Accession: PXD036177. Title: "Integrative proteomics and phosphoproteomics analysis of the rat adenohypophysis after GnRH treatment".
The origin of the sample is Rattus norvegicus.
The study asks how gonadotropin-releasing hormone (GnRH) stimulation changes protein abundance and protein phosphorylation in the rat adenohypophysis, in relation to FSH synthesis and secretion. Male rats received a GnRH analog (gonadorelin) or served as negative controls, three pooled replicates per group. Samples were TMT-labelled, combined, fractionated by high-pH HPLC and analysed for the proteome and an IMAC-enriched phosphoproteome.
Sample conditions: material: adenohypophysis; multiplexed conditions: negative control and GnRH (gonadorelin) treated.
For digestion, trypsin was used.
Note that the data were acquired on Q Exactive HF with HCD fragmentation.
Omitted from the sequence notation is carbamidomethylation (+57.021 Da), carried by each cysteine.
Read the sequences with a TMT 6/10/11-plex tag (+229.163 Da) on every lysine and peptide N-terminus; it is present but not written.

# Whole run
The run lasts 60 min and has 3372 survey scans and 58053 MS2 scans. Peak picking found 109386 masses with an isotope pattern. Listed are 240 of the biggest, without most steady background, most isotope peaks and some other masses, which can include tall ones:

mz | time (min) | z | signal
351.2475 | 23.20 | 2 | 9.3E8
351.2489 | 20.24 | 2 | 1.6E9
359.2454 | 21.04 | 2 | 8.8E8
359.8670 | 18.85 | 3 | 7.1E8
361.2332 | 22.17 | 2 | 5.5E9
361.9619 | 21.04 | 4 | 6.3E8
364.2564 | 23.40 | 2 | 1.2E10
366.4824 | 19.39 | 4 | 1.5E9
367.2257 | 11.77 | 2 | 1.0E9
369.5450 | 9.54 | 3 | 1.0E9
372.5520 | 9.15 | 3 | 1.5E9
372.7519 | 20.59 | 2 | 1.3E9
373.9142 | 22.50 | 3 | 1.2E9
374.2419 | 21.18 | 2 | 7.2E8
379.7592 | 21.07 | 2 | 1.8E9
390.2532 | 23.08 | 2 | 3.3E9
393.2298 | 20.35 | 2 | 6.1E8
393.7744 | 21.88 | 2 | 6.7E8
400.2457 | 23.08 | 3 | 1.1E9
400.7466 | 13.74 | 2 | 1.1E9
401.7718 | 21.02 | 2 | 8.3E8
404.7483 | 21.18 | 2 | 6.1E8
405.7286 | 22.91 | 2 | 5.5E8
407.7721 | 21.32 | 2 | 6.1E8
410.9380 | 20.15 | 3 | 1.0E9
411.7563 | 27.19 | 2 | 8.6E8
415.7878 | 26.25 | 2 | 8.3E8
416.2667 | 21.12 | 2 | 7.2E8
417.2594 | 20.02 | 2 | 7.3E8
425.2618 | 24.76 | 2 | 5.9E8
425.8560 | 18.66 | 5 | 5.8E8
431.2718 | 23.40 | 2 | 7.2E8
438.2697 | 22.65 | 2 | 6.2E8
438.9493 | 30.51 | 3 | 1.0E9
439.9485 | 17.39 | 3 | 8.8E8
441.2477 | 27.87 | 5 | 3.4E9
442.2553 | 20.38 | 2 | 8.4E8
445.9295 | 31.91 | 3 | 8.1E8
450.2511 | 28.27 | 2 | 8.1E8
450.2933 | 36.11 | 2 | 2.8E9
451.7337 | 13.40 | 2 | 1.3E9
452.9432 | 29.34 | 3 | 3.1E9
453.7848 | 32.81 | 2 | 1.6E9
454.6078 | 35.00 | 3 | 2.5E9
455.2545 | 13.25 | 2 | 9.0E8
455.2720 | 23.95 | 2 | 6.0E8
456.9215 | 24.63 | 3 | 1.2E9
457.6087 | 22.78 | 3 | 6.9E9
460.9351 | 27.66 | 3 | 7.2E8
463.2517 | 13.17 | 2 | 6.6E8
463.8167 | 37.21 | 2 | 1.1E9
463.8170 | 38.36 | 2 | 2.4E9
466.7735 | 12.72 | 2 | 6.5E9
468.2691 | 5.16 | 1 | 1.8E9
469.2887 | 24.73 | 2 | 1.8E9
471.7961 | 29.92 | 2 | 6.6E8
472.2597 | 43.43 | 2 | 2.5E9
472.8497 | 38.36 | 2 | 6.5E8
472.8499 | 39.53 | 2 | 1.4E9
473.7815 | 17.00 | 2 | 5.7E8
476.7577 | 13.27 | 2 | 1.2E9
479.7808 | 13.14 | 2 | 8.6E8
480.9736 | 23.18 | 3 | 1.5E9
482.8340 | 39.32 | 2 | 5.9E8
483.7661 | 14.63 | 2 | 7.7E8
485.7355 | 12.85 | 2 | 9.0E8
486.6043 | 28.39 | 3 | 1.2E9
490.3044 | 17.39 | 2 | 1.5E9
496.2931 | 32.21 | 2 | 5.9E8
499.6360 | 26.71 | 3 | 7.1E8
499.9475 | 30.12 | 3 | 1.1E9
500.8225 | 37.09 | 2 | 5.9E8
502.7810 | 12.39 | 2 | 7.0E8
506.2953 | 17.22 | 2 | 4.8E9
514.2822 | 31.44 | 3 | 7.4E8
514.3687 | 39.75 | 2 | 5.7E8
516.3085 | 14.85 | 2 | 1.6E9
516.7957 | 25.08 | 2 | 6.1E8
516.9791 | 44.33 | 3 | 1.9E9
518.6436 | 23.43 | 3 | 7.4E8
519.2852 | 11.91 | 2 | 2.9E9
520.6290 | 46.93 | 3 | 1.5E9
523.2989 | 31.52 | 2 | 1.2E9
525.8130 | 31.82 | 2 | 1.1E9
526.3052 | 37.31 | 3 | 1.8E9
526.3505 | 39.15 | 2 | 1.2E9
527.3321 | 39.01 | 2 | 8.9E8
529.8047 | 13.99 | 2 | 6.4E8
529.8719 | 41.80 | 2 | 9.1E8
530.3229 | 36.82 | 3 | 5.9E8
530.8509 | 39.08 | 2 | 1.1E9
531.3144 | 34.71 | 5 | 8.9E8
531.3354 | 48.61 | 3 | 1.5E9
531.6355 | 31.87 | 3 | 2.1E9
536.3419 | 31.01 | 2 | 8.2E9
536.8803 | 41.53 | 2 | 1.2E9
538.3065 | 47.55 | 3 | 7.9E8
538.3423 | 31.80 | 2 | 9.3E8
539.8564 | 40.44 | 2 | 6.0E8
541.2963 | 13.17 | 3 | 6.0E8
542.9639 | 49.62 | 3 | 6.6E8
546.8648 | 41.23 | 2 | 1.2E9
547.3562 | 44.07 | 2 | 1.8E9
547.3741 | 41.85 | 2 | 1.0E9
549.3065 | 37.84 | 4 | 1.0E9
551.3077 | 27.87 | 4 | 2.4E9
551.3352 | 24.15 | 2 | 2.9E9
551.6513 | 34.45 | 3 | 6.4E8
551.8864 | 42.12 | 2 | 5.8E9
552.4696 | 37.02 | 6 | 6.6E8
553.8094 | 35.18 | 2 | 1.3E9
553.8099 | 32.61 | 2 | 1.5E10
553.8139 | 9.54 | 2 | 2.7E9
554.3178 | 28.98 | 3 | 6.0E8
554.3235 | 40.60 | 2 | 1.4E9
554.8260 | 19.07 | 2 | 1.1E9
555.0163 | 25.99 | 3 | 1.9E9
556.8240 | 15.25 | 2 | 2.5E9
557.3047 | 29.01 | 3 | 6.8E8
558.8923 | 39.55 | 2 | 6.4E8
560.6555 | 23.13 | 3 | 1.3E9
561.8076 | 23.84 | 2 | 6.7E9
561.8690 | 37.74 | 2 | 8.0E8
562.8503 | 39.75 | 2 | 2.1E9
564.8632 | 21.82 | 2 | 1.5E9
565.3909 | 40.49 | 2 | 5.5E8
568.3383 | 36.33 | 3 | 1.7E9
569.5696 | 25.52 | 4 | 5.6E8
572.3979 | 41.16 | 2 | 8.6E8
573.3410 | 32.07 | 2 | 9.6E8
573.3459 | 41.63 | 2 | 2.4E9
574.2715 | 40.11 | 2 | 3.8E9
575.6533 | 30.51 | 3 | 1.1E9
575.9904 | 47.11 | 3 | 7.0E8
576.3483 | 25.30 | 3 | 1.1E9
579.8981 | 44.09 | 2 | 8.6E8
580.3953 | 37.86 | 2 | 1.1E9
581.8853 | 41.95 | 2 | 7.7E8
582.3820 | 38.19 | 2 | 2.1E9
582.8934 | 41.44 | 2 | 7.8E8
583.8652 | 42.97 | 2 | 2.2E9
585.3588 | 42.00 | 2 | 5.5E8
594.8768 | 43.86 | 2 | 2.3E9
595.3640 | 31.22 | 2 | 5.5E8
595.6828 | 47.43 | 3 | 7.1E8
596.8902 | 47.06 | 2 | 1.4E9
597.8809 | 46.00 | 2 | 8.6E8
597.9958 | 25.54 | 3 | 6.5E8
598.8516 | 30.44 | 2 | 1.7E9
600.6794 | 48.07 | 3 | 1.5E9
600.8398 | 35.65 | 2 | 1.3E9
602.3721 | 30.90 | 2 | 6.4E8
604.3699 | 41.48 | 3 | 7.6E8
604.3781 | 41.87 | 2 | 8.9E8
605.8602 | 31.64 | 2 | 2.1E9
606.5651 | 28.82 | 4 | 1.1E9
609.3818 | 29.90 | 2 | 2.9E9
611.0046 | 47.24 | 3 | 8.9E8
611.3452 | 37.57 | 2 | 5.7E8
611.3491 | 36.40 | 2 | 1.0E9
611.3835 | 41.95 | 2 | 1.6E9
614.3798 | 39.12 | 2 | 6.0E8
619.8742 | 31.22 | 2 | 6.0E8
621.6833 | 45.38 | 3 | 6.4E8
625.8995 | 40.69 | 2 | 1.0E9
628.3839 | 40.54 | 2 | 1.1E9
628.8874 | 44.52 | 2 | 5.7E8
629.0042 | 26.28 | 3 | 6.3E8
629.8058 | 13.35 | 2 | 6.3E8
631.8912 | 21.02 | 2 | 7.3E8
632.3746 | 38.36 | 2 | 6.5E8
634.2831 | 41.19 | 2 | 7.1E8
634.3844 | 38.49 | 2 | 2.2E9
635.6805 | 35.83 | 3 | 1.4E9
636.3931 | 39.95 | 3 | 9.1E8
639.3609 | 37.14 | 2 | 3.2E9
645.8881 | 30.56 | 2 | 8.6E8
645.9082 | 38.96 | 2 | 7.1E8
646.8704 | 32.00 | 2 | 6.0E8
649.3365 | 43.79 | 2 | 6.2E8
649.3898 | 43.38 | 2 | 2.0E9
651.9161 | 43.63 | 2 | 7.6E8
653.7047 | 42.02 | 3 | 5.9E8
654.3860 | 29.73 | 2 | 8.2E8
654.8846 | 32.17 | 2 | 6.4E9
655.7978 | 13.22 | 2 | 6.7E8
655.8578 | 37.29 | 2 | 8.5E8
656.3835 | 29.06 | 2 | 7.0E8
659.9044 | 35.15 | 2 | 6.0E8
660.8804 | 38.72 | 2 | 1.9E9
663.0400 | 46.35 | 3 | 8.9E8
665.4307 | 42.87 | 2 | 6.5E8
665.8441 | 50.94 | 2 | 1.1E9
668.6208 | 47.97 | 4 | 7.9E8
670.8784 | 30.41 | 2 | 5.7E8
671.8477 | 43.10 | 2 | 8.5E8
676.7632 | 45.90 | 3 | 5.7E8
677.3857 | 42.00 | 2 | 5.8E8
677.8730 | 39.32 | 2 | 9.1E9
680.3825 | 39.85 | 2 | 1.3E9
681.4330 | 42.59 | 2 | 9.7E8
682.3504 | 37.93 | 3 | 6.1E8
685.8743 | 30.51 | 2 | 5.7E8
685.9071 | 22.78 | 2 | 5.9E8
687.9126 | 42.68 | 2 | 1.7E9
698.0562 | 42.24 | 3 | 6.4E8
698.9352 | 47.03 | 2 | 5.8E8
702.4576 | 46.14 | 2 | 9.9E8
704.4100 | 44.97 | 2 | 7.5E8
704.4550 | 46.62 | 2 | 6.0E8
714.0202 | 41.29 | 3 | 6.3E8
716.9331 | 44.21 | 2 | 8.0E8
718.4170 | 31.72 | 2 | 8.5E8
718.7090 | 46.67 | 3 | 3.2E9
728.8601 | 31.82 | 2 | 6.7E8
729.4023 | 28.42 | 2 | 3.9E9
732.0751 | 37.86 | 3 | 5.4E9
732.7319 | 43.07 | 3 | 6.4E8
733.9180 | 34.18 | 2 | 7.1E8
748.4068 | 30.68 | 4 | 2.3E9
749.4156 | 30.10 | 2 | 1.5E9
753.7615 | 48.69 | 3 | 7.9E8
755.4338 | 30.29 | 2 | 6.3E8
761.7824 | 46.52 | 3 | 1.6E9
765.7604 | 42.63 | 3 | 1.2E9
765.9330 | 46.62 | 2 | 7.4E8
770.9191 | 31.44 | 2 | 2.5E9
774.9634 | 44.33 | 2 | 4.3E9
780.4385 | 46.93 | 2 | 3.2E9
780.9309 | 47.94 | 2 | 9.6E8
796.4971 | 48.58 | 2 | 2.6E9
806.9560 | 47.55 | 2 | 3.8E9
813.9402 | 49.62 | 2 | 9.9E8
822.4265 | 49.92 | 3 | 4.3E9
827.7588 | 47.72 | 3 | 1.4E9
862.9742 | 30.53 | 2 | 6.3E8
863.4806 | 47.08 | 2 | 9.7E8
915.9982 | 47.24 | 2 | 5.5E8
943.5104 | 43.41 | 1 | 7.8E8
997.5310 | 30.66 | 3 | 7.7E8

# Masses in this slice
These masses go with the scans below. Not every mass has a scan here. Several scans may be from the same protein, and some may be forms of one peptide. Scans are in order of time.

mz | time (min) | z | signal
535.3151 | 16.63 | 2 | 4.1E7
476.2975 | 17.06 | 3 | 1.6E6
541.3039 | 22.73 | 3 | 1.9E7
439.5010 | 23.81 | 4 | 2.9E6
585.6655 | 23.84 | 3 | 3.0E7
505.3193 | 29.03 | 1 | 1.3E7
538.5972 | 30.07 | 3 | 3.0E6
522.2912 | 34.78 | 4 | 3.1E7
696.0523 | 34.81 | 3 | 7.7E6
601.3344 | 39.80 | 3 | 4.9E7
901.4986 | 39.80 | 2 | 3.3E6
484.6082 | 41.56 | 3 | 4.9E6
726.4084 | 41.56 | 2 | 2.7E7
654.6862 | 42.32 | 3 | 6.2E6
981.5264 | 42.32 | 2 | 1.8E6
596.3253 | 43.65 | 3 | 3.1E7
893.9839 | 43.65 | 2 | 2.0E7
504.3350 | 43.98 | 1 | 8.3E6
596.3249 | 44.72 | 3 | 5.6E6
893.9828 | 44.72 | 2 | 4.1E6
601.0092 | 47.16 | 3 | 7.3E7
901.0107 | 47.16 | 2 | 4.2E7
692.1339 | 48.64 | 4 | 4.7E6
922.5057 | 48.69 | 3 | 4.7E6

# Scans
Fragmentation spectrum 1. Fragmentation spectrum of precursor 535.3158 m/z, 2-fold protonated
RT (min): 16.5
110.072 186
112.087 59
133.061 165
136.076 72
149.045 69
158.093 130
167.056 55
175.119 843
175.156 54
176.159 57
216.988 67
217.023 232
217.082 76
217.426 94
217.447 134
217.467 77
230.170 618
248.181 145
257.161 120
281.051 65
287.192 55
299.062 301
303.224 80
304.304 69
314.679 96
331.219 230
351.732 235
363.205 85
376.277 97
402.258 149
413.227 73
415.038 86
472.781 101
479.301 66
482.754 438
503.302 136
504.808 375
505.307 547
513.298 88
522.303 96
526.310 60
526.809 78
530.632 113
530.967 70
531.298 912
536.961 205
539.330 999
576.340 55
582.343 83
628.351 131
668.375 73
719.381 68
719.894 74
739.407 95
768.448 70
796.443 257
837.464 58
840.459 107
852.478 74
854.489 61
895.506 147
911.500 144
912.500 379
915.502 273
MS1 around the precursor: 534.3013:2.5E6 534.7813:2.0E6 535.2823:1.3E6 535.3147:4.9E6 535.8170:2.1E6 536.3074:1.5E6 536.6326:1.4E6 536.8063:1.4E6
Explained peaks: 175.119 [y(1)]; 539.330 [y(5)]; 668.375 [y(6)]; 739.407 [y(7)]; 331.219 [b(1)]; 402.258 [b(2)]; 531.298 [b(3)]; 628.351 [b(4)]; 796.443 [b(6)]; 895.506 [b(7)]; 158.093 [y(1)-NH3]; 257.161 [y(2)-NH3]; 522.303 [y(5)-NH3]; 303.224 [a(1)]; 503.302 [a(3)]; 768.448 [a(6)]; 526.310 [p-H2O++]; 526.809 [p-NH3++]; 112.087 [imm R-NH3]; 230.170 [cleaved tag]
Top hit: TAEPPAVR [99%]

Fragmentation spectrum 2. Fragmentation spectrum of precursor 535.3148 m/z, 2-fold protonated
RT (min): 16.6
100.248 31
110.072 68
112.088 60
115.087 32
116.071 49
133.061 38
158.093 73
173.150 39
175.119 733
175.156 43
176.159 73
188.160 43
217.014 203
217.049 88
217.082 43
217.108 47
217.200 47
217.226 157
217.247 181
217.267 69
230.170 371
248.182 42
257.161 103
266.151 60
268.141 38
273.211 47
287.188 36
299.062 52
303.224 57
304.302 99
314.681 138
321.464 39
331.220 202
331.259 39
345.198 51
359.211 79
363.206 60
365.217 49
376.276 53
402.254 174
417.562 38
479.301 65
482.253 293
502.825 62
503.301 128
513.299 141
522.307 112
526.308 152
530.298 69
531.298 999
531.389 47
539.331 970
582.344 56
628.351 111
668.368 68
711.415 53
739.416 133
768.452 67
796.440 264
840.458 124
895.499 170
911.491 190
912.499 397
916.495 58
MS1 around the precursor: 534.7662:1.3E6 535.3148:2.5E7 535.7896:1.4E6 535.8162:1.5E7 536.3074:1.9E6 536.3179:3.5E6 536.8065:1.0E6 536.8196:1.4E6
The same precursor as scan 1 and at about the same time. Shared peaks include that scan's b(3), b(4), b(6), b(7), y(1), y(5), y(6) and y(7).
Explained peaks: 175.119 [y(1)]; 539.331 [y(5)]; 668.368 [y(6)]; 739.416 [y(7)]; 331.220 [b(1)]; 402.254 [b(2)]; 531.298 [b(3)]; 628.351 [b(4)]; 796.440 [b(6)]; 895.499 [b(7)]; 158.093 [y(1)-NH3]; 257.161 [y(2)-NH3]; 522.307 [y(5)-NH3]; 303.224 [a(1)]; 503.301 [a(3)]; 526.308 [p-H2O++]; 266.151 [internal-PPA]; 365.217 [internal-PPAV]; 112.088 [imm R-NH3]; 230.170 [cleaved tag]
Top hit: TAEPPAVR [99%]

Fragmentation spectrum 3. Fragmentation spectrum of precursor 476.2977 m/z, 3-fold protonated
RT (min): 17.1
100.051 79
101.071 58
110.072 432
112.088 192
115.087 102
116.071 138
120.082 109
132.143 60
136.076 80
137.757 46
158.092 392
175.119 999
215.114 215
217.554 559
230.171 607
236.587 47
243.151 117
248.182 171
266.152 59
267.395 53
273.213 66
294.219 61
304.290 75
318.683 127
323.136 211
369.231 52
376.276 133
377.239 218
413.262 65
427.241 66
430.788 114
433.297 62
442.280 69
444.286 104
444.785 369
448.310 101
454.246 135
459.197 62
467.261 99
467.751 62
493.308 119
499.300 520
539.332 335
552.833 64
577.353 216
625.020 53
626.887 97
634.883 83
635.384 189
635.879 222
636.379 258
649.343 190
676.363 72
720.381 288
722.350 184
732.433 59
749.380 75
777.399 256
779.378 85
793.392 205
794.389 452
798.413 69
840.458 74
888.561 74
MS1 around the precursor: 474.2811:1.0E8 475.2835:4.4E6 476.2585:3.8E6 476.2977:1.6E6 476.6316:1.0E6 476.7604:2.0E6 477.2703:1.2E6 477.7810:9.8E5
Compared with scan 1, the neutral mass is about 357.25 Da heavier. The peaks in common include that scan's y(1) and y(5). Moved by the same mass: that scan's b(3) to 888.561 (b(4) here).
Explained peaks: 175.119 [y(1)]; 442.280 [y(4)]; 539.332 [y(5)]; 840.458 [y(8)]; 294.219 [b(1)++]; 888.561 [b(4)]; 444.785 [b(4)++]; 493.308 [b(5)++]; 577.353 [b(7)++]; 626.887 [b(8)++]; 158.092 [y(1)-NH3]; 266.152 [internal-PPA]; 112.088 [imm R-NH3]; 230.171 [cleaved tag]
Top hit: KTAEPPAVR [95%]

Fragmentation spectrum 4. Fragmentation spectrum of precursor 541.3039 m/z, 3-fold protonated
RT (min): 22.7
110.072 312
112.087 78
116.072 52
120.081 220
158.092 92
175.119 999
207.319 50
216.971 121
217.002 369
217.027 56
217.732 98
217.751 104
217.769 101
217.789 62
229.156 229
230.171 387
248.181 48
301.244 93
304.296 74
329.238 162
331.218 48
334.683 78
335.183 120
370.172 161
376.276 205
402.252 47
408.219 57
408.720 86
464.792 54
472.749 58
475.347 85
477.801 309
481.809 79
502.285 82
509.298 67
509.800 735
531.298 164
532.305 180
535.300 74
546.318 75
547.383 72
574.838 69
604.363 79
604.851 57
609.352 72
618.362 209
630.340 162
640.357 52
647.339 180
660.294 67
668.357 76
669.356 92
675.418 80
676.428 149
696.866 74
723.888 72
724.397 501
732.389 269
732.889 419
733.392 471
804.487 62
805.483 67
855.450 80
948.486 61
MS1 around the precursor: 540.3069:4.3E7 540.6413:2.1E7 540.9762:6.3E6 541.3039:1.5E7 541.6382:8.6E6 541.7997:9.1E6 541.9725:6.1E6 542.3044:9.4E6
Explained peaks: 175.119 [y(1)]; 660.294 [y(6)]; 647.339 [y(9)++]; 329.238 [b(1)]; 481.809 [b(4)++]; 574.838 [b(6)++]; 618.362 [b(7)++]; 724.397 [b(9)++]; 158.092 [y(1)-NH3]; 370.172 [y(3)-NH3]; 609.352 [b(7)-H2O++]; 301.244 [a(1)]; 535.300 [p-H2O+++]; 112.087 [imm R-NH3]; 120.081 [imm F]; 230.171 [cleaved tag]
Top hit: VFKEEGSPDR [98%]

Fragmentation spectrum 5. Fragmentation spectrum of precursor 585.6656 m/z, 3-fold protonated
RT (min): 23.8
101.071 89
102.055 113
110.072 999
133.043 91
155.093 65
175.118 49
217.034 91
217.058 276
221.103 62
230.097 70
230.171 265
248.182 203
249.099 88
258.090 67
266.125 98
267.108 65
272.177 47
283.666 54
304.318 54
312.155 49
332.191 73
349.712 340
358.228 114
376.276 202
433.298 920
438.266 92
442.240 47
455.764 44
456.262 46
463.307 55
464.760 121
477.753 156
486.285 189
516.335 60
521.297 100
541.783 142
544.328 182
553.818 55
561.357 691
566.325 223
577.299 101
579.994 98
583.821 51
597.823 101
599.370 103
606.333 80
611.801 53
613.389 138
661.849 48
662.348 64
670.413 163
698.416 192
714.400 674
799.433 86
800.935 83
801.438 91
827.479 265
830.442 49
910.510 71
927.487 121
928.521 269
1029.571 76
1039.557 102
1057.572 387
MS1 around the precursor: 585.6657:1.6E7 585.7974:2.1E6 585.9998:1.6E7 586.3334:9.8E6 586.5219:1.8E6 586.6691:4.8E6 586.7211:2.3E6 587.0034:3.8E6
Explained peaks: 376.276 [y(1)]; 433.298 [y(2)]; 561.357 [y(3)]; 698.416 [y(4)]; 349.712 [y(4)++]; 464.760 [y(6)++]; 521.297 [y(7)++]; 358.228 [b(1)]; 486.285 [b(2)]; 599.370 [b(3)]; 714.400 [b(4)]; 827.479 [b(5)]; 928.521 [b(6)]; 1057.572 [b(7)]; 597.823 [b(8)++]; 661.849 [b(9)++]; 544.328 [y(3)-NH3]; 910.510 [b(6)-H2O]; 1039.557 [b(7)-H2O]; 1029.571 [a(7)]; 579.994 [p-NH3+++]; 249.099 [internal-EH-H2O]; 266.125 [internal-HQ]; 267.108 [internal-EH]; 101.071 [imm Q]; 102.055 [imm E]; 110.072 [imm H]; 230.171 [cleaved tag]; 662.348 [b(9)++ 13C]
Top hit: QQLDLTEHQGK [99%]

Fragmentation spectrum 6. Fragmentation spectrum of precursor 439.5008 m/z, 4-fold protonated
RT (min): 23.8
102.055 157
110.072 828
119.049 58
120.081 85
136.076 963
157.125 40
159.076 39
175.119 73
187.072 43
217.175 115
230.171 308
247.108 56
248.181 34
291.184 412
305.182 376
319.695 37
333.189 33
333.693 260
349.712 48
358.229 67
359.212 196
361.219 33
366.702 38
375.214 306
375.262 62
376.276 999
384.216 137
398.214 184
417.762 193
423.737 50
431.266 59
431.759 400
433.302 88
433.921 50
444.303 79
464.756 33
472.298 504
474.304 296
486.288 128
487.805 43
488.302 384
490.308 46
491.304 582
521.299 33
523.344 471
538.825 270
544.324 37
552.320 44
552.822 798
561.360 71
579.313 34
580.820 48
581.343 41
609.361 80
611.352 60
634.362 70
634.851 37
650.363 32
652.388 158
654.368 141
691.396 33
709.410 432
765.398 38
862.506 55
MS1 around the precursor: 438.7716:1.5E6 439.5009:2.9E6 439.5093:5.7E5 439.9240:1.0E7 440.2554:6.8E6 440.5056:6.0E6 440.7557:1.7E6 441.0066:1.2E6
The same neutral mass as scan 5, in a different charge state and at about the same time. The peaks in common include scan 5's b(1), b(2), y(1), y(2), y(3), y(4)++, y(6)++ and y(7)++.
Explained peaks: 376.276 [y(1)]; 433.302 [y(2)]; 561.360 [y(3)]; 349.712 [y(4)++]; 464.756 [y(6)++]; 521.299 [y(7)++]; 358.229 [b(1)]; 486.288 [b(2)]; 544.324 [y(3)-NH3]; 102.055 [imm E]; 110.072 [imm H]; 230.171 [cleaved tag]
Top hit: QQLDLTEHQGK [99%]

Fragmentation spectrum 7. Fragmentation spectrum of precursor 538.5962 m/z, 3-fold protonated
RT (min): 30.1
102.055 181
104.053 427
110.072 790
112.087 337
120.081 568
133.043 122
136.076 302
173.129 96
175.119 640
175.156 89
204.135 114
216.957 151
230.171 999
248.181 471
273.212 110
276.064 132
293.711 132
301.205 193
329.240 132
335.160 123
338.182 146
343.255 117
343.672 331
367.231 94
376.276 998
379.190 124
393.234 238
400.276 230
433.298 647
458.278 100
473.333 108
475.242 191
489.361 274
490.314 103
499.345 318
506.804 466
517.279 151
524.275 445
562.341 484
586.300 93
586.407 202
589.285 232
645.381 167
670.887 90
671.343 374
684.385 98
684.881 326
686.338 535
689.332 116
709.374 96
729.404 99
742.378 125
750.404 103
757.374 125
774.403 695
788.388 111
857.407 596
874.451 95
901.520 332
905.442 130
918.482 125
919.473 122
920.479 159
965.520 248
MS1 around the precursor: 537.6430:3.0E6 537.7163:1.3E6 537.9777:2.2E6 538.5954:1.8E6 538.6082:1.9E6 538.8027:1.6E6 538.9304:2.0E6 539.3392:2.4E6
Explained peaks: 175.119 [y(1)]; 338.182 [y(2)]; 475.242 [y(3)]; 589.285 [y(4)]; 686.338 [y(5)]; 343.672 [y(5)++]; 757.374 [y(6)]; 379.190 [y(6)++]; 393.234 [b(1)]; 524.275 [b(2)]; 671.343 [b(3)]; 742.378 [b(4)]; 857.407 [b(5)]; 335.160 [y(5)-NH3++]; 104.053 [imm M]; 110.072 [imm H]; 112.087 [imm R-NH3]; 120.081 [imm F]; 136.076 [imm Y]; 230.171 [cleaved tag]
Top hit: YMFADAPNHYR [99%]
Probable co-eluting peptide: VAVCDMM(ox)EGK [z=3] - 376.276 [y(1)]; 400.276 [b(2)]; 433.298 [y(2)]; 499.345 [b(3)]; 562.341 [y(3)]; 709.374 [y(4)]; 774.403 [b(5)]; 905.442 [b(6)]

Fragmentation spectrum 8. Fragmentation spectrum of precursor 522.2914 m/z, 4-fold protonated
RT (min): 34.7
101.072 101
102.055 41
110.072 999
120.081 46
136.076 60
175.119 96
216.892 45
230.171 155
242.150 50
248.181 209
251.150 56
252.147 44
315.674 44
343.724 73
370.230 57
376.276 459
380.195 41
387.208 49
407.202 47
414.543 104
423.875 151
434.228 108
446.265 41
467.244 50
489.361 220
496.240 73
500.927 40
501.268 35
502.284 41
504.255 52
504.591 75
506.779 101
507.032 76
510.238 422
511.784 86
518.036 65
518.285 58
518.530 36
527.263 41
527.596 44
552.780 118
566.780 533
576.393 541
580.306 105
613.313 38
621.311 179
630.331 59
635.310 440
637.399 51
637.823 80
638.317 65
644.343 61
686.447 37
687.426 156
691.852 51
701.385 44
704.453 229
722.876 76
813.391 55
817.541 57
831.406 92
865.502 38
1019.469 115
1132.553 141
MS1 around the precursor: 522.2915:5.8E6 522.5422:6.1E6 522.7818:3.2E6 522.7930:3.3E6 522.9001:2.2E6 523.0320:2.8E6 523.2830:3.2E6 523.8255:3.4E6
Explained peaks: 376.276 [y(1)]; 489.361 [y(2)]; 576.393 [y(3)]; 704.453 [y(4)]; 817.541 [y(5)]; 315.674 [b(3)++]; 380.195 [b(4)++]; 1019.469 [b(6)]; 510.238 [b(6)++]; 1132.553 [b(7)]; 566.780 [b(7)++]; 635.310 [b(8)++]; 423.875 [b(8)+++]; 691.852 [b(9)++]; 504.255 [b(10)+++]; 686.447 [y(4)-H2O]; 687.426 [y(4)-NH3]; 343.724 [y(4)-H2O++]; 613.313 [b(3)-NH3]; 518.036 [p-NH3++++]; 242.150 [internal-LQ]; 251.150 [internal-IH]; 101.072 [imm Q]; 102.055 [imm E]; 110.072 [imm H]; 230.171 [cleaved tag]; 504.591 [b(10)+++ 13C]; 518.285 [p-NH3++++ 13C]
Top hit: ERDEMEIHLQSLK [99%]

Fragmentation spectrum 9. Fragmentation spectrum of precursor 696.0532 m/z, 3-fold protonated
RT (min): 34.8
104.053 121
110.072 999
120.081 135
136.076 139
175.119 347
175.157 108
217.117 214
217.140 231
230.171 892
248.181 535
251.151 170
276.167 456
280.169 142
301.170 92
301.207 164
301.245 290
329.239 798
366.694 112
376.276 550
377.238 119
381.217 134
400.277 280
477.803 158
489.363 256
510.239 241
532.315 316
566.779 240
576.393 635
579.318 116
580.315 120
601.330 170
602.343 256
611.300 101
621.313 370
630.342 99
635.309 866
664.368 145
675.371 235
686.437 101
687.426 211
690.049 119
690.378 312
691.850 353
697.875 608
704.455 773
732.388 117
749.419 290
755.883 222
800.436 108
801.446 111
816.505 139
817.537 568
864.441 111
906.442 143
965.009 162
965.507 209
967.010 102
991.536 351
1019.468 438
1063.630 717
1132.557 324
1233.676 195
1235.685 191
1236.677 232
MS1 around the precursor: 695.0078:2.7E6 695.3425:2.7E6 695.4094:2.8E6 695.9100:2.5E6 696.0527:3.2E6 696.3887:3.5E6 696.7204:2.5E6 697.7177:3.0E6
The same neutral mass as scan 8, in a different charge state and at about the same time. Shared peaks include that scan's b(7)++, b(8)++, b(9)++, y(1), y(2), y(3), y(4) and y(5).
Explained peaks: 376.276 [y(1)]; 489.363 [y(2)]; 576.393 [y(3)]; 704.455 [y(4)]; 817.537 [y(5)]; 477.803 [y(6)++]; 630.342 [b(3)]; 1019.468 [b(6)]; 510.239 [b(6)++]; 1132.557 [b(7)]; 566.779 [b(7)++]; 635.309 [b(8)++]; 691.850 [b(9)++]; 755.883 [b(10)++]; 686.437 [y(4)-H2O]; 687.426 [y(4)-NH3]; 602.343 [a(3)]; 690.049 [p-H2O+++]; 690.378 [p-NH3+++]; 251.151 [internal-IH]; 104.053 [imm M]; 110.072 [imm H]; 230.171 [cleaved tag]
Top hit: ERDEMEIHLQSLK [99%]

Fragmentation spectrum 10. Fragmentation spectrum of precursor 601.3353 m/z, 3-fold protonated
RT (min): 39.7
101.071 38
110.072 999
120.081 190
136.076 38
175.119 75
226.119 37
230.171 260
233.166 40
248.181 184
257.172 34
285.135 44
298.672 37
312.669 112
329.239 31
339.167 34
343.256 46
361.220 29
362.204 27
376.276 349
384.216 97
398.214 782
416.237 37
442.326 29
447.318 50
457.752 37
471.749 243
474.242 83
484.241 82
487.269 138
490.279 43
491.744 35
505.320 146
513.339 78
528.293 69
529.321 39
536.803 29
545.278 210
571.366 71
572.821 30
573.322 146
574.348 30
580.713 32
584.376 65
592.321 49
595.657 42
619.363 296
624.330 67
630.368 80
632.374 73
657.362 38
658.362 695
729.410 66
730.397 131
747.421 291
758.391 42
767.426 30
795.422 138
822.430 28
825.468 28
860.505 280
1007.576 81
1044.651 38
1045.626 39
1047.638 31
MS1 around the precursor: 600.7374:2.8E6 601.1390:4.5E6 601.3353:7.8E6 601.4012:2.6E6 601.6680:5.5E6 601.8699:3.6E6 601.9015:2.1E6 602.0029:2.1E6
Explained peaks: 376.276 [y(1)]; 505.320 [y(2)]; 619.363 [y(3)]; 747.421 [y(4)]; 860.505 [y(5)]; 1007.576 [y(6)]; 572.821 [y(7)++]; 474.242 [b(2)]; 545.278 [b(3)]; 658.362 [b(4)]; 795.422 [b(5)]; 398.214 [b(5)++]; 471.749 [b(6)++]; 528.293 [b(7)++]; 592.321 [b(8)++]; 729.410 [y(4)-H2O]; 730.397 [y(4)-NH3]; 630.368 [a(4)]; 767.426 [a(5)]; 595.657 [p-NH3+++]; 285.135 [internal-HF]; 101.071 [imm Q]; 110.072 [imm H]; 120.081 [imm F]; 230.171 [cleaved tag]
Top hit: EDAIHFLQNEK [99%]

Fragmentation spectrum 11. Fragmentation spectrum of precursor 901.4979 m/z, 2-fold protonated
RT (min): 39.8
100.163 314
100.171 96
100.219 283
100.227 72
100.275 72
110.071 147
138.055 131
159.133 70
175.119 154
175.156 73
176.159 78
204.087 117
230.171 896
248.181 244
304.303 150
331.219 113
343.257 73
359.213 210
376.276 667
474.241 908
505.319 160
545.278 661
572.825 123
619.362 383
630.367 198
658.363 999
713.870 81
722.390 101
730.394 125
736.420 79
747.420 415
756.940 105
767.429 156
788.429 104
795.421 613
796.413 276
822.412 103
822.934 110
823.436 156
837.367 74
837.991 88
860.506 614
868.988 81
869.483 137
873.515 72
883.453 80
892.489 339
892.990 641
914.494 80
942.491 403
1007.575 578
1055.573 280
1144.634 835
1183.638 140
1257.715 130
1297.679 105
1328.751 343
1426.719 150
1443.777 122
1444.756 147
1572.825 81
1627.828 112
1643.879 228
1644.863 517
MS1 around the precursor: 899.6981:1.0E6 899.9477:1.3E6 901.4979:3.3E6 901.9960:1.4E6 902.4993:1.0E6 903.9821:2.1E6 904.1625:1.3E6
The same neutral mass as scan 10, at another charge and at about the same time. The peaks in common include scan 10's b(5), y(1), y(2), y(3), y(4), y(5), y(6) and y(7)++.
Explained peaks: 376.276 [y(1)]; 505.319 [y(2)]; 619.362 [y(3)]; 747.420 [y(4)]; 860.506 [y(5)]; 1007.575 [y(6)]; 1144.634 [y(7)]; 572.825 [y(7)++]; 1257.715 [y(8)]; 1328.751 [y(9)]; 1443.777 [y(10)]; 722.390 [y(10)++]; 359.213 [b(1)]; 474.241 [b(2)]; 545.278 [b(3)]; 658.363 [b(4)]; 795.421 [b(5)]; 942.491 [b(6)]; 1055.573 [b(7)]; 1183.638 [b(8)]; 1297.679 [b(9)]; 1426.719 [b(10)]; 713.870 [b(10)++]; 730.394 [y(4)-NH3]; 331.219 [a(1)]; 630.367 [a(4)]; 767.429 [a(5)]; 914.494 [a(6)]; 892.489 [p-H2O++]; 892.990 [p-NH3++]; 110.071 [imm H]; 230.171 [cleaved tag]
Top hit: EDAIHFLQNEK [99%]

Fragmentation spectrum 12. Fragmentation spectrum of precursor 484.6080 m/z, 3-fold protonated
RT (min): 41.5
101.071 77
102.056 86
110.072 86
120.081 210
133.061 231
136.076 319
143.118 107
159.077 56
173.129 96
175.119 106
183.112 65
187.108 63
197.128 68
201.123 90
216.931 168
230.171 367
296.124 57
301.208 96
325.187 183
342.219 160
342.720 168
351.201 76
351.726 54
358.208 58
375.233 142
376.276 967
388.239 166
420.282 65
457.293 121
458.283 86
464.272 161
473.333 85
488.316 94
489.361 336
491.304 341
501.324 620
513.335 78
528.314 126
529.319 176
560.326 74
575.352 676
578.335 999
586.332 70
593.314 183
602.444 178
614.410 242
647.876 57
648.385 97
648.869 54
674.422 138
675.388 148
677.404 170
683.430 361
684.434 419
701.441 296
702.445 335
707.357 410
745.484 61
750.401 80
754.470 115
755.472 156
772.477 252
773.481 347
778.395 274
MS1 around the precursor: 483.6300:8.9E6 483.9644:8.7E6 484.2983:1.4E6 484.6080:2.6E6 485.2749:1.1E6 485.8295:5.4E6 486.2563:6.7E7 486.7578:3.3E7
Explained peaks: 175.119 [y(1)]; 375.233 [y(3)]; 488.316 [y(4)]; 575.352 [y(5)]; 674.422 [y(6)]; 301.208 [b(1)]; 464.272 [b(2)]; 593.314 [b(3)]; 707.357 [b(4)]; 778.395 [b(5)]; 358.208 [y(3)-NH3]; 750.401 [a(5)]; 102.056 [imm E]; 136.076 [imm Y]; 230.171 [cleaved tag]
Top hit: AYENAVSILSR [99%]

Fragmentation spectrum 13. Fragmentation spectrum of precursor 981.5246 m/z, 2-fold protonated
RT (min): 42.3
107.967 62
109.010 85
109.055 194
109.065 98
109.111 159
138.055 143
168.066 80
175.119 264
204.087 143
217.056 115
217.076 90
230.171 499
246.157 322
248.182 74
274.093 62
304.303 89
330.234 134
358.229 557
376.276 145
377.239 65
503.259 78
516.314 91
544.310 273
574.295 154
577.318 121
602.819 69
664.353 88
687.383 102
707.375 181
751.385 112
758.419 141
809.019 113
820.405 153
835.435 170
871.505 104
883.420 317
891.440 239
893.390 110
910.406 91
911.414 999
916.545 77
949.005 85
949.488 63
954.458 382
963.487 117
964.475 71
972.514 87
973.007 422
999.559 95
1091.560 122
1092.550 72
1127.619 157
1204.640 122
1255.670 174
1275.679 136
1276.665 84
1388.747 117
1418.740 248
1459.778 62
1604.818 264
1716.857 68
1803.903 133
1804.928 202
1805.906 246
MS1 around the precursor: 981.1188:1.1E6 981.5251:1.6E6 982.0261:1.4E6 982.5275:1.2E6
Explained peaks: 175.119 [y(1)]; 246.157 [y(2)]; 503.259 [y(4)]; 574.295 [y(5)]; 687.383 [y(6)]; 758.419 [y(7)]; 871.505 [y(8)]; 999.559 [y(9)]; 1127.619 [y(10)]; 1255.670 [y(11)]; 1418.740 [y(12)]; 1604.818 [y(13)]; 358.229 [b(1)]; 544.310 [b(2)]; 707.375 [b(3)]; 835.435 [b(4)]; 963.487 [b(5)]; 1091.560 [b(6)]; 1204.640 [b(7)]; 1275.679 [b(8)]; 1388.747 [b(9)]; 1459.778 [b(10)]; 330.234 [a(1)]; 516.314 [a(2)]; 972.514 [p-H2O++]; 973.007 [p-NH3++]; 230.171 [cleaved tag]
Top hit: QWYQQQLALAQEAR [99%]

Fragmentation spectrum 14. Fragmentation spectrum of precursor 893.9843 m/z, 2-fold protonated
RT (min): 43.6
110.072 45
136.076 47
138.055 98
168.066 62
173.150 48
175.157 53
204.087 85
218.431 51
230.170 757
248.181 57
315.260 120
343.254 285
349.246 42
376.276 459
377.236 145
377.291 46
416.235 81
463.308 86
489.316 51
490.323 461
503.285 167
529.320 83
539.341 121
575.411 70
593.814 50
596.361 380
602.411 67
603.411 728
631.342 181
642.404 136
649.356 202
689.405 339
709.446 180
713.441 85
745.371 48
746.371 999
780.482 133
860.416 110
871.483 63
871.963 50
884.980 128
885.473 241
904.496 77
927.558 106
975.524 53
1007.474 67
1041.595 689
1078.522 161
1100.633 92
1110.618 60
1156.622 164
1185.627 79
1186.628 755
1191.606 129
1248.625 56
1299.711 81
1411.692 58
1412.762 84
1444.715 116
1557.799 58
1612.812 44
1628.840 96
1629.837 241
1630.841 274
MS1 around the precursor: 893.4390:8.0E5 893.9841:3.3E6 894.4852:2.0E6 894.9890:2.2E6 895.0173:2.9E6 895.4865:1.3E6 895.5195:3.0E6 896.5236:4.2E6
Explained peaks: 376.276 [y(1)]; 539.341 [y(2)]; 596.361 [y(3)]; 709.446 [y(4)]; 780.482 [y(5)]; 927.558 [y(6)]; 1041.595 [y(7)]; 1156.622 [y(8)]; 1444.715 [y(10)]; 343.254 [b(1)]; 503.285 [b(2)]; 631.342 [b(3)]; 746.371 [b(4)]; 860.416 [b(5)]; 1007.474 [b(6)]; 1078.522 [b(7)]; 1191.606 [b(8)]; 1248.625 [b(9)]; 1411.692 [b(10)]; 315.260 [a(1)]; 884.980 [p-H2O++]; 885.473 [p-NH3++]; 136.076 [imm Y]; 230.170 [cleaved tag]
Top hit: LCQN(deam)NFALGYK [99%]

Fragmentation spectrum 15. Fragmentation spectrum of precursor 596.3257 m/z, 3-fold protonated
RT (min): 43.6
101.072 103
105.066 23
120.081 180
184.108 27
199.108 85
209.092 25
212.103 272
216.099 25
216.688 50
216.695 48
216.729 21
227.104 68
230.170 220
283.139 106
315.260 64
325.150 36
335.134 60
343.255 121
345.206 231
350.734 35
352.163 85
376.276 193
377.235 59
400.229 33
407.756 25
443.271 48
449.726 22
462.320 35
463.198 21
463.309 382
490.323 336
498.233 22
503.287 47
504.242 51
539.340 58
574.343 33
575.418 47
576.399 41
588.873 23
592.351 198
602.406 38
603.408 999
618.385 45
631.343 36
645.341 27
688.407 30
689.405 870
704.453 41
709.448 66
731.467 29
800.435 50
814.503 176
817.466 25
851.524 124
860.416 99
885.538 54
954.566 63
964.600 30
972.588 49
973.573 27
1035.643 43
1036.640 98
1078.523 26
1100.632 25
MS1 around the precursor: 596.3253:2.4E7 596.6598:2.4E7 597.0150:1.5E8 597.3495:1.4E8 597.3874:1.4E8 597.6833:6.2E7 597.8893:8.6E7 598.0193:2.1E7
Explained peaks: 376.276 [y(1)]; 539.340 [y(2)]; 709.448 [y(4)]; 343.255 [b(1)]; 503.287 [b(2)]; 631.343 [b(3)]; 860.416 [b(5)]; 1078.523 [b(7)]; 315.260 [a(1)]; 101.072 [imm Q]; 120.081 [imm F]; 230.170 [cleaved tag]
Top hit: LCQN(deam)NFALGYK [40%]; LCQNN(deam)FALGYK [40%]
These differ only in where the modification sits.

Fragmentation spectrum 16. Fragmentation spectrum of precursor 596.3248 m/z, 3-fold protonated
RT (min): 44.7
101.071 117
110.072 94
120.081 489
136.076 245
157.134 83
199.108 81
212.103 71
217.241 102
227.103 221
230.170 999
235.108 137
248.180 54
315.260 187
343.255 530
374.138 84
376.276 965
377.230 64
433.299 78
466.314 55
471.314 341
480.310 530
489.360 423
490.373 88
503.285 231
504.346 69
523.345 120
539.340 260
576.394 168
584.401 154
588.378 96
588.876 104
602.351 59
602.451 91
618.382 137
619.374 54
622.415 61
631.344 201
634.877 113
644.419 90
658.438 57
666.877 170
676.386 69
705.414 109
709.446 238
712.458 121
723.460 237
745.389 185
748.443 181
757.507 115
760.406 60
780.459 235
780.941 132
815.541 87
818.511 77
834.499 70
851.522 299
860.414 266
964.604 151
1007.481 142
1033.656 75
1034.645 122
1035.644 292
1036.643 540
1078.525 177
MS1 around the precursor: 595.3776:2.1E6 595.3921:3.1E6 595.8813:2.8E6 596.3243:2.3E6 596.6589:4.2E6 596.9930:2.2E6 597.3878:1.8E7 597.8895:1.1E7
The same neutral mass as scan 14, in a different charge state. A modification may sit on another residue here, which would move the fragments between the two sites. Shared peaks include scan 14's b(2), b(3), b(5), b(6), b(7), y(1), y(2) and y(4).
Explained peaks: 376.276 [y(1)]; 539.340 [y(2)]; 709.446 [y(4)]; 343.255 [b(1)]; 503.285 [b(2)]; 631.344 [b(3)]; 745.389 [b(4)]; 860.414 [b(5)]; 1007.481 [b(6)]; 1078.525 [b(7)]; 315.260 [a(1)]; 101.071 [imm Q]; 120.081 [imm F]; 136.076 [imm Y]; 230.170 [cleaved tag]
Top hit: LCQNN(deam)FALGYK [98%]

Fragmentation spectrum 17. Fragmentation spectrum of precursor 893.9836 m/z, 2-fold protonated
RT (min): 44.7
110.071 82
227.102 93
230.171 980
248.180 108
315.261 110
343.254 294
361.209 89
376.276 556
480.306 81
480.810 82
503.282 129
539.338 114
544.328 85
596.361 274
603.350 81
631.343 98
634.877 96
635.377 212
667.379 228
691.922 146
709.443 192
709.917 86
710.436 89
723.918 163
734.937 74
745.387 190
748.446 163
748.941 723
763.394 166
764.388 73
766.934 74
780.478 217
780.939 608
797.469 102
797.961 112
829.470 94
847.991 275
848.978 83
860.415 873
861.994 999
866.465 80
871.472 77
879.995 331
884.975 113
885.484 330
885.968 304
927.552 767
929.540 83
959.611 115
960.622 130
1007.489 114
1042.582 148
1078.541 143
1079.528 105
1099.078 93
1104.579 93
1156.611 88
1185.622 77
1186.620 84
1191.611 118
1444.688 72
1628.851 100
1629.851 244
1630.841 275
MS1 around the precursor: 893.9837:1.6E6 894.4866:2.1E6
The same neutral mass as scan 16, in a different charge state and at about the same time. Shared peaks include scan 16's b(2), b(3), b(4), b(5), b(6), y(1), y(2) and y(4).
Explained peaks: 376.276 [y(1)]; 539.338 [y(2)]; 596.361 [y(3)]; 709.443 [y(4)]; 780.478 [y(5)]; 927.552 [y(6)]; 1042.582 [y(7)]; 1156.611 [y(8)]; 343.254 [b(1)]; 503.282 [b(2)]; 631.343 [b(3)]; 745.387 [b(4)]; 860.415 [b(5)]; 1007.489 [b(6)]; 1191.611 [b(8)]; 315.261 [a(1)]; 603.350 [a(3)]; 884.975 [p-H2O++]; 230.171 [cleaved tag]
Top hit: LCQNN(deam)FALGYK [99%]

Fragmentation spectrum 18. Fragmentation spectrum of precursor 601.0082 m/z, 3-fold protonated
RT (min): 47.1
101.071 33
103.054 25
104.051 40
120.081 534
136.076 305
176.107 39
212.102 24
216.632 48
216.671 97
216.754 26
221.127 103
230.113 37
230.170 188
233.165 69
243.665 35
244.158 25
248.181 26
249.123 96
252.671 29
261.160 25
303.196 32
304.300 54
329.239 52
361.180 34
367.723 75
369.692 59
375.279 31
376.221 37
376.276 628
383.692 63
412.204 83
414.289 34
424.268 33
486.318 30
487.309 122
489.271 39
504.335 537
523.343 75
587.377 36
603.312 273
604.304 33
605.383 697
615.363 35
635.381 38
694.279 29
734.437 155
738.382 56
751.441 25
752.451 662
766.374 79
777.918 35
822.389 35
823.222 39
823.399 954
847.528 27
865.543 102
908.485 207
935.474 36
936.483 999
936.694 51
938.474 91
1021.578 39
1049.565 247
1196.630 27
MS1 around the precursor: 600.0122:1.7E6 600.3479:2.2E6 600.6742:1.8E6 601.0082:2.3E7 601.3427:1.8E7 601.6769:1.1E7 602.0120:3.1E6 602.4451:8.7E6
Explained peaks: 376.276 [y(1)]; 504.335 [y(2)]; 252.671 [y(2)++]; 605.383 [y(3)]; 303.196 [y(3)++]; 752.451 [y(4)]; 865.543 [y(5)]; 329.239 [b(1)]; 489.271 [b(2)]; 603.312 [b(3)]; 766.374 [b(4)]; 823.399 [b(5)]; 936.483 [b(6)]; 1049.565 [b(7)]; 1196.630 [b(8)]; 487.309 [y(2)-NH3]; 244.158 [y(2)-NH3++]; 587.377 [y(3)-H2O]; 734.437 [y(4)-H2O]; 367.723 [y(4)-H2O++]; 847.528 [y(5)-H2O]; 424.268 [y(5)-H2O++]; 738.382 [a(4)]; 908.485 [a(6)]; 1021.578 [a(7)]; 212.102 [internal-TQ-H2O]; 221.127 [internal-FT-CO]; 230.113 [internal-TQ]; 233.165 [internal-IF-CO]; 249.123 [internal-FT]; 261.160 [internal-IF]; 101.071 [imm Q]; 120.081 [imm F]; 136.076 [imm Y]; 230.170 [cleaved tag]
Top hit: VCNYGLIFTQK [99%]

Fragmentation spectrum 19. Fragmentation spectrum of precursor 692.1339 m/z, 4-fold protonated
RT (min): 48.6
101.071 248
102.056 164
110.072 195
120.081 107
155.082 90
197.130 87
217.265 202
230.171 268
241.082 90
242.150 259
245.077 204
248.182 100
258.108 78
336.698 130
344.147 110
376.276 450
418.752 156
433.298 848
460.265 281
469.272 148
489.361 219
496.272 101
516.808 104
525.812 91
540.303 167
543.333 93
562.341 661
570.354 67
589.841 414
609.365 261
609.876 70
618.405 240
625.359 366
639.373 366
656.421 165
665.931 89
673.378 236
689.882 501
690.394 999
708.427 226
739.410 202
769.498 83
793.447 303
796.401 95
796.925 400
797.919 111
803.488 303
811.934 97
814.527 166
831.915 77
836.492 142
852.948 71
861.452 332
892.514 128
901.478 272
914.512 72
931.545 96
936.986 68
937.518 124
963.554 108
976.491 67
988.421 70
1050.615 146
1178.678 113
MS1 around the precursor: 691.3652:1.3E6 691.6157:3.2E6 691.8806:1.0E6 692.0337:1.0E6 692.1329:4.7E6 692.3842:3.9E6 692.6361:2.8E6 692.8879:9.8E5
Explained peaks: 376.276 [y(1)]; 433.298 [y(2)]; 562.341 [y(3)]; 690.394 [y(4)]; 803.488 [y(5)]; 931.545 [y(6)]; 496.272 [b(2)]; 609.365 [b(3)]; 708.427 [b(4)]; 836.492 [b(5)]; 418.752 [b(5)++]; 469.272 [b(6)++]; 1050.615 [b(7)]; 525.812 [b(7)++]; 1178.678 [b(8)]; 589.841 [b(8)++]; 625.359 [b(9)++]; 689.882 [b(10)++]; 739.410 [b(11)++]; 796.925 [b(12)++]; 861.452 [b(13)++]; 673.378 [y(4)-NH3]; 336.698 [y(4)-H2O++]; 914.512 [y(6)-NH3]; 460.265 [b(6)-H2O++]; 516.808 [b(7)-H2O++]; 852.948 [b(13)-NH3++]; 242.150 [internal-LQ]; 245.077 [internal-DE]; 258.108 [internal-QE]; 344.147 [internal-EVD]; 101.071 [imm Q]; 102.056 [imm E]; 110.072 [imm H]; 230.171 [cleaved tag]
Top hit: EHLVQTLQAEVDELQIQEGK [98%]

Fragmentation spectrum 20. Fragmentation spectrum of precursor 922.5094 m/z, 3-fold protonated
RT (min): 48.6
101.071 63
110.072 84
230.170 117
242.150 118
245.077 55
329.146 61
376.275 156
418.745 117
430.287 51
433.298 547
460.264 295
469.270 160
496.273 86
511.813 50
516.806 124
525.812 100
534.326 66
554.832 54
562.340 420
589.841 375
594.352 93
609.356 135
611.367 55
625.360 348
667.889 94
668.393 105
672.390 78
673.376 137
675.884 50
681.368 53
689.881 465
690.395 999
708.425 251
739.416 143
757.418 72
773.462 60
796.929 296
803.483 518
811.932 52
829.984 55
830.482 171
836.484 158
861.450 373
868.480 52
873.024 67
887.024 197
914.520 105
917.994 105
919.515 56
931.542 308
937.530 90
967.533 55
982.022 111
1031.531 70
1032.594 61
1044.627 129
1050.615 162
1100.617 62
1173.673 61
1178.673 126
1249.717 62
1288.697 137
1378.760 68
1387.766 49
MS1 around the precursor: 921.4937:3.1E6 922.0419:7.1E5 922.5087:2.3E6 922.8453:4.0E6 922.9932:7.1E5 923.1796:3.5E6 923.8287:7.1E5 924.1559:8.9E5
The same neutral mass as scan 19, in a different charge state and at about the same time. The peaks in common include that scan's b(12)++, b(13)++, y(1), y(2), y(3), y(4), y(5) and y(6).
Explained peaks: 376.275 [y(1)]; 433.298 [y(2)]; 562.340 [y(3)]; 690.395 [y(4)]; 803.483 [y(5)]; 931.542 [y(6)]; 1044.627 [y(7)]; 1173.673 [y(8)]; 1288.697 [y(9)]; 1387.766 [y(10)]; 757.418 [y(18)+++]; 496.273 [b(2)]; 609.356 [b(3)]; 708.425 [b(4)]; 836.484 [b(5)]; 418.745 [b(5)++]; 937.530 [b(6)]; 469.270 [b(6)++]; 1050.615 [b(7)]; 525.812 [b(7)++]; 1178.673 [b(8)]; 589.841 [b(8)++]; 1249.717 [b(9)]; 625.360 [b(9)++]; 1378.760 [b(10)]; 689.881 [b(10)++]; 739.416 [b(11)++]; 796.929 [b(12)++]; 861.450 [b(13)++]; 917.994 [b(14)++]; 982.022 [b(15)++]; 672.390 [y(4)-H2O]; 673.376 [y(4)-NH3]; 914.520 [y(6)-NH3]; 919.515 [b(6)-H2O]; 460.264 [b(6)-H2O++]; 516.806 [b(7)-H2O++]; 681.368 [b(10)-NH3++]; 242.150 [internal-LQ]; 245.077 [internal-DE]; 329.146 [internal-QAE]; 101.071 [imm Q]; 110.072 [imm H]; 230.170 [cleaved tag]
Top hit: EHLVQTLQAEVDELQIQEGK [98%]

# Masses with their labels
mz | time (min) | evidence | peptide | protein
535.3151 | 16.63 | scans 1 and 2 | TAEPPAVR | Armt1
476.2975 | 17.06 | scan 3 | KTAEPPAVR | Armt1
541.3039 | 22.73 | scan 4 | VFKEEGSPDR | Golga3
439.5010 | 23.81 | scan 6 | QQLDLTEHQGK | Golga3
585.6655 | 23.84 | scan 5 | QQLDLTEHQGK | Golga3
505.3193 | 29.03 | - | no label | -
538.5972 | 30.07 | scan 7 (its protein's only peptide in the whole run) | YMFADAPNHYR | Tbc1d22b (rests on one peptide)
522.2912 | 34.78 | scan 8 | ERDEMEIHLQSLK | Golga3
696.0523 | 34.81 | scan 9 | ERDEMEIHLQSLK | Golga3
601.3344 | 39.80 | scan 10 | EDAIHFLQNEK | Golga3
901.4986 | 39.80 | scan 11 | EDAIHFLQNEK | Golga3
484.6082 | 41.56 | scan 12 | AYENAVSILSR | Golga3
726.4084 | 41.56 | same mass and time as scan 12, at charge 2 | AYENAVSILSR | Golga3
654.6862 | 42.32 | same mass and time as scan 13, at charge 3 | QWYQQQLALAQEAR | Golga3
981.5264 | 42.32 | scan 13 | QWYQQQLALAQEAR | Golga3
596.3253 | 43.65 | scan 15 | LCQN(deam)NFALGYK (site uncertain) | Vdac3
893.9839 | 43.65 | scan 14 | LCQN(deam)NFALGYK | Vdac3
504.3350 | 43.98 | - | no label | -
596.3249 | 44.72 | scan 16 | LCQNN(deam)FALGYK | Vdac3
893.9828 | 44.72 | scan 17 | LCQNN(deam)FALGYK | Vdac3
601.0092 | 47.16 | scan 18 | VCNYGLIFTQK | Vdac3
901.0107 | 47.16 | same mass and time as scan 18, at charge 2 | VCNYGLIFTQK | Vdac3
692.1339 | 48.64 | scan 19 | EHLVQTLQAEVDELQIQEGK | Golga3
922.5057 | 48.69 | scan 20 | EHLVQTLQAEVDELQIQEGK | Golga3

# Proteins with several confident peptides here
- Scans 1, 2 and 3: 2 peptides of Damage-control phosphatase ARMT1 (Armt1, Q6AYT5). These scans cover residues 237-245 of its 439 residues.
- Scans 4, 5, 6, 8, 9, 10, 11, 12, 13, 19 and 20: 7 peptides of Golgin A3 (Golga3, D3ZLD5). These scans cover residues 54-63, 572-585, 761-771, 924-936, 994-1004, 1223-1242 and 1301-1311 of its 1487 residues.
- Scans 14, 15, 16, 17 and 18: 2 peptides of Non-selective voltage-gated ion channel VDAC3 (Vdac3, Q9R1Z0). These scans cover residues 64-74 and 164-174 of its 283 residues.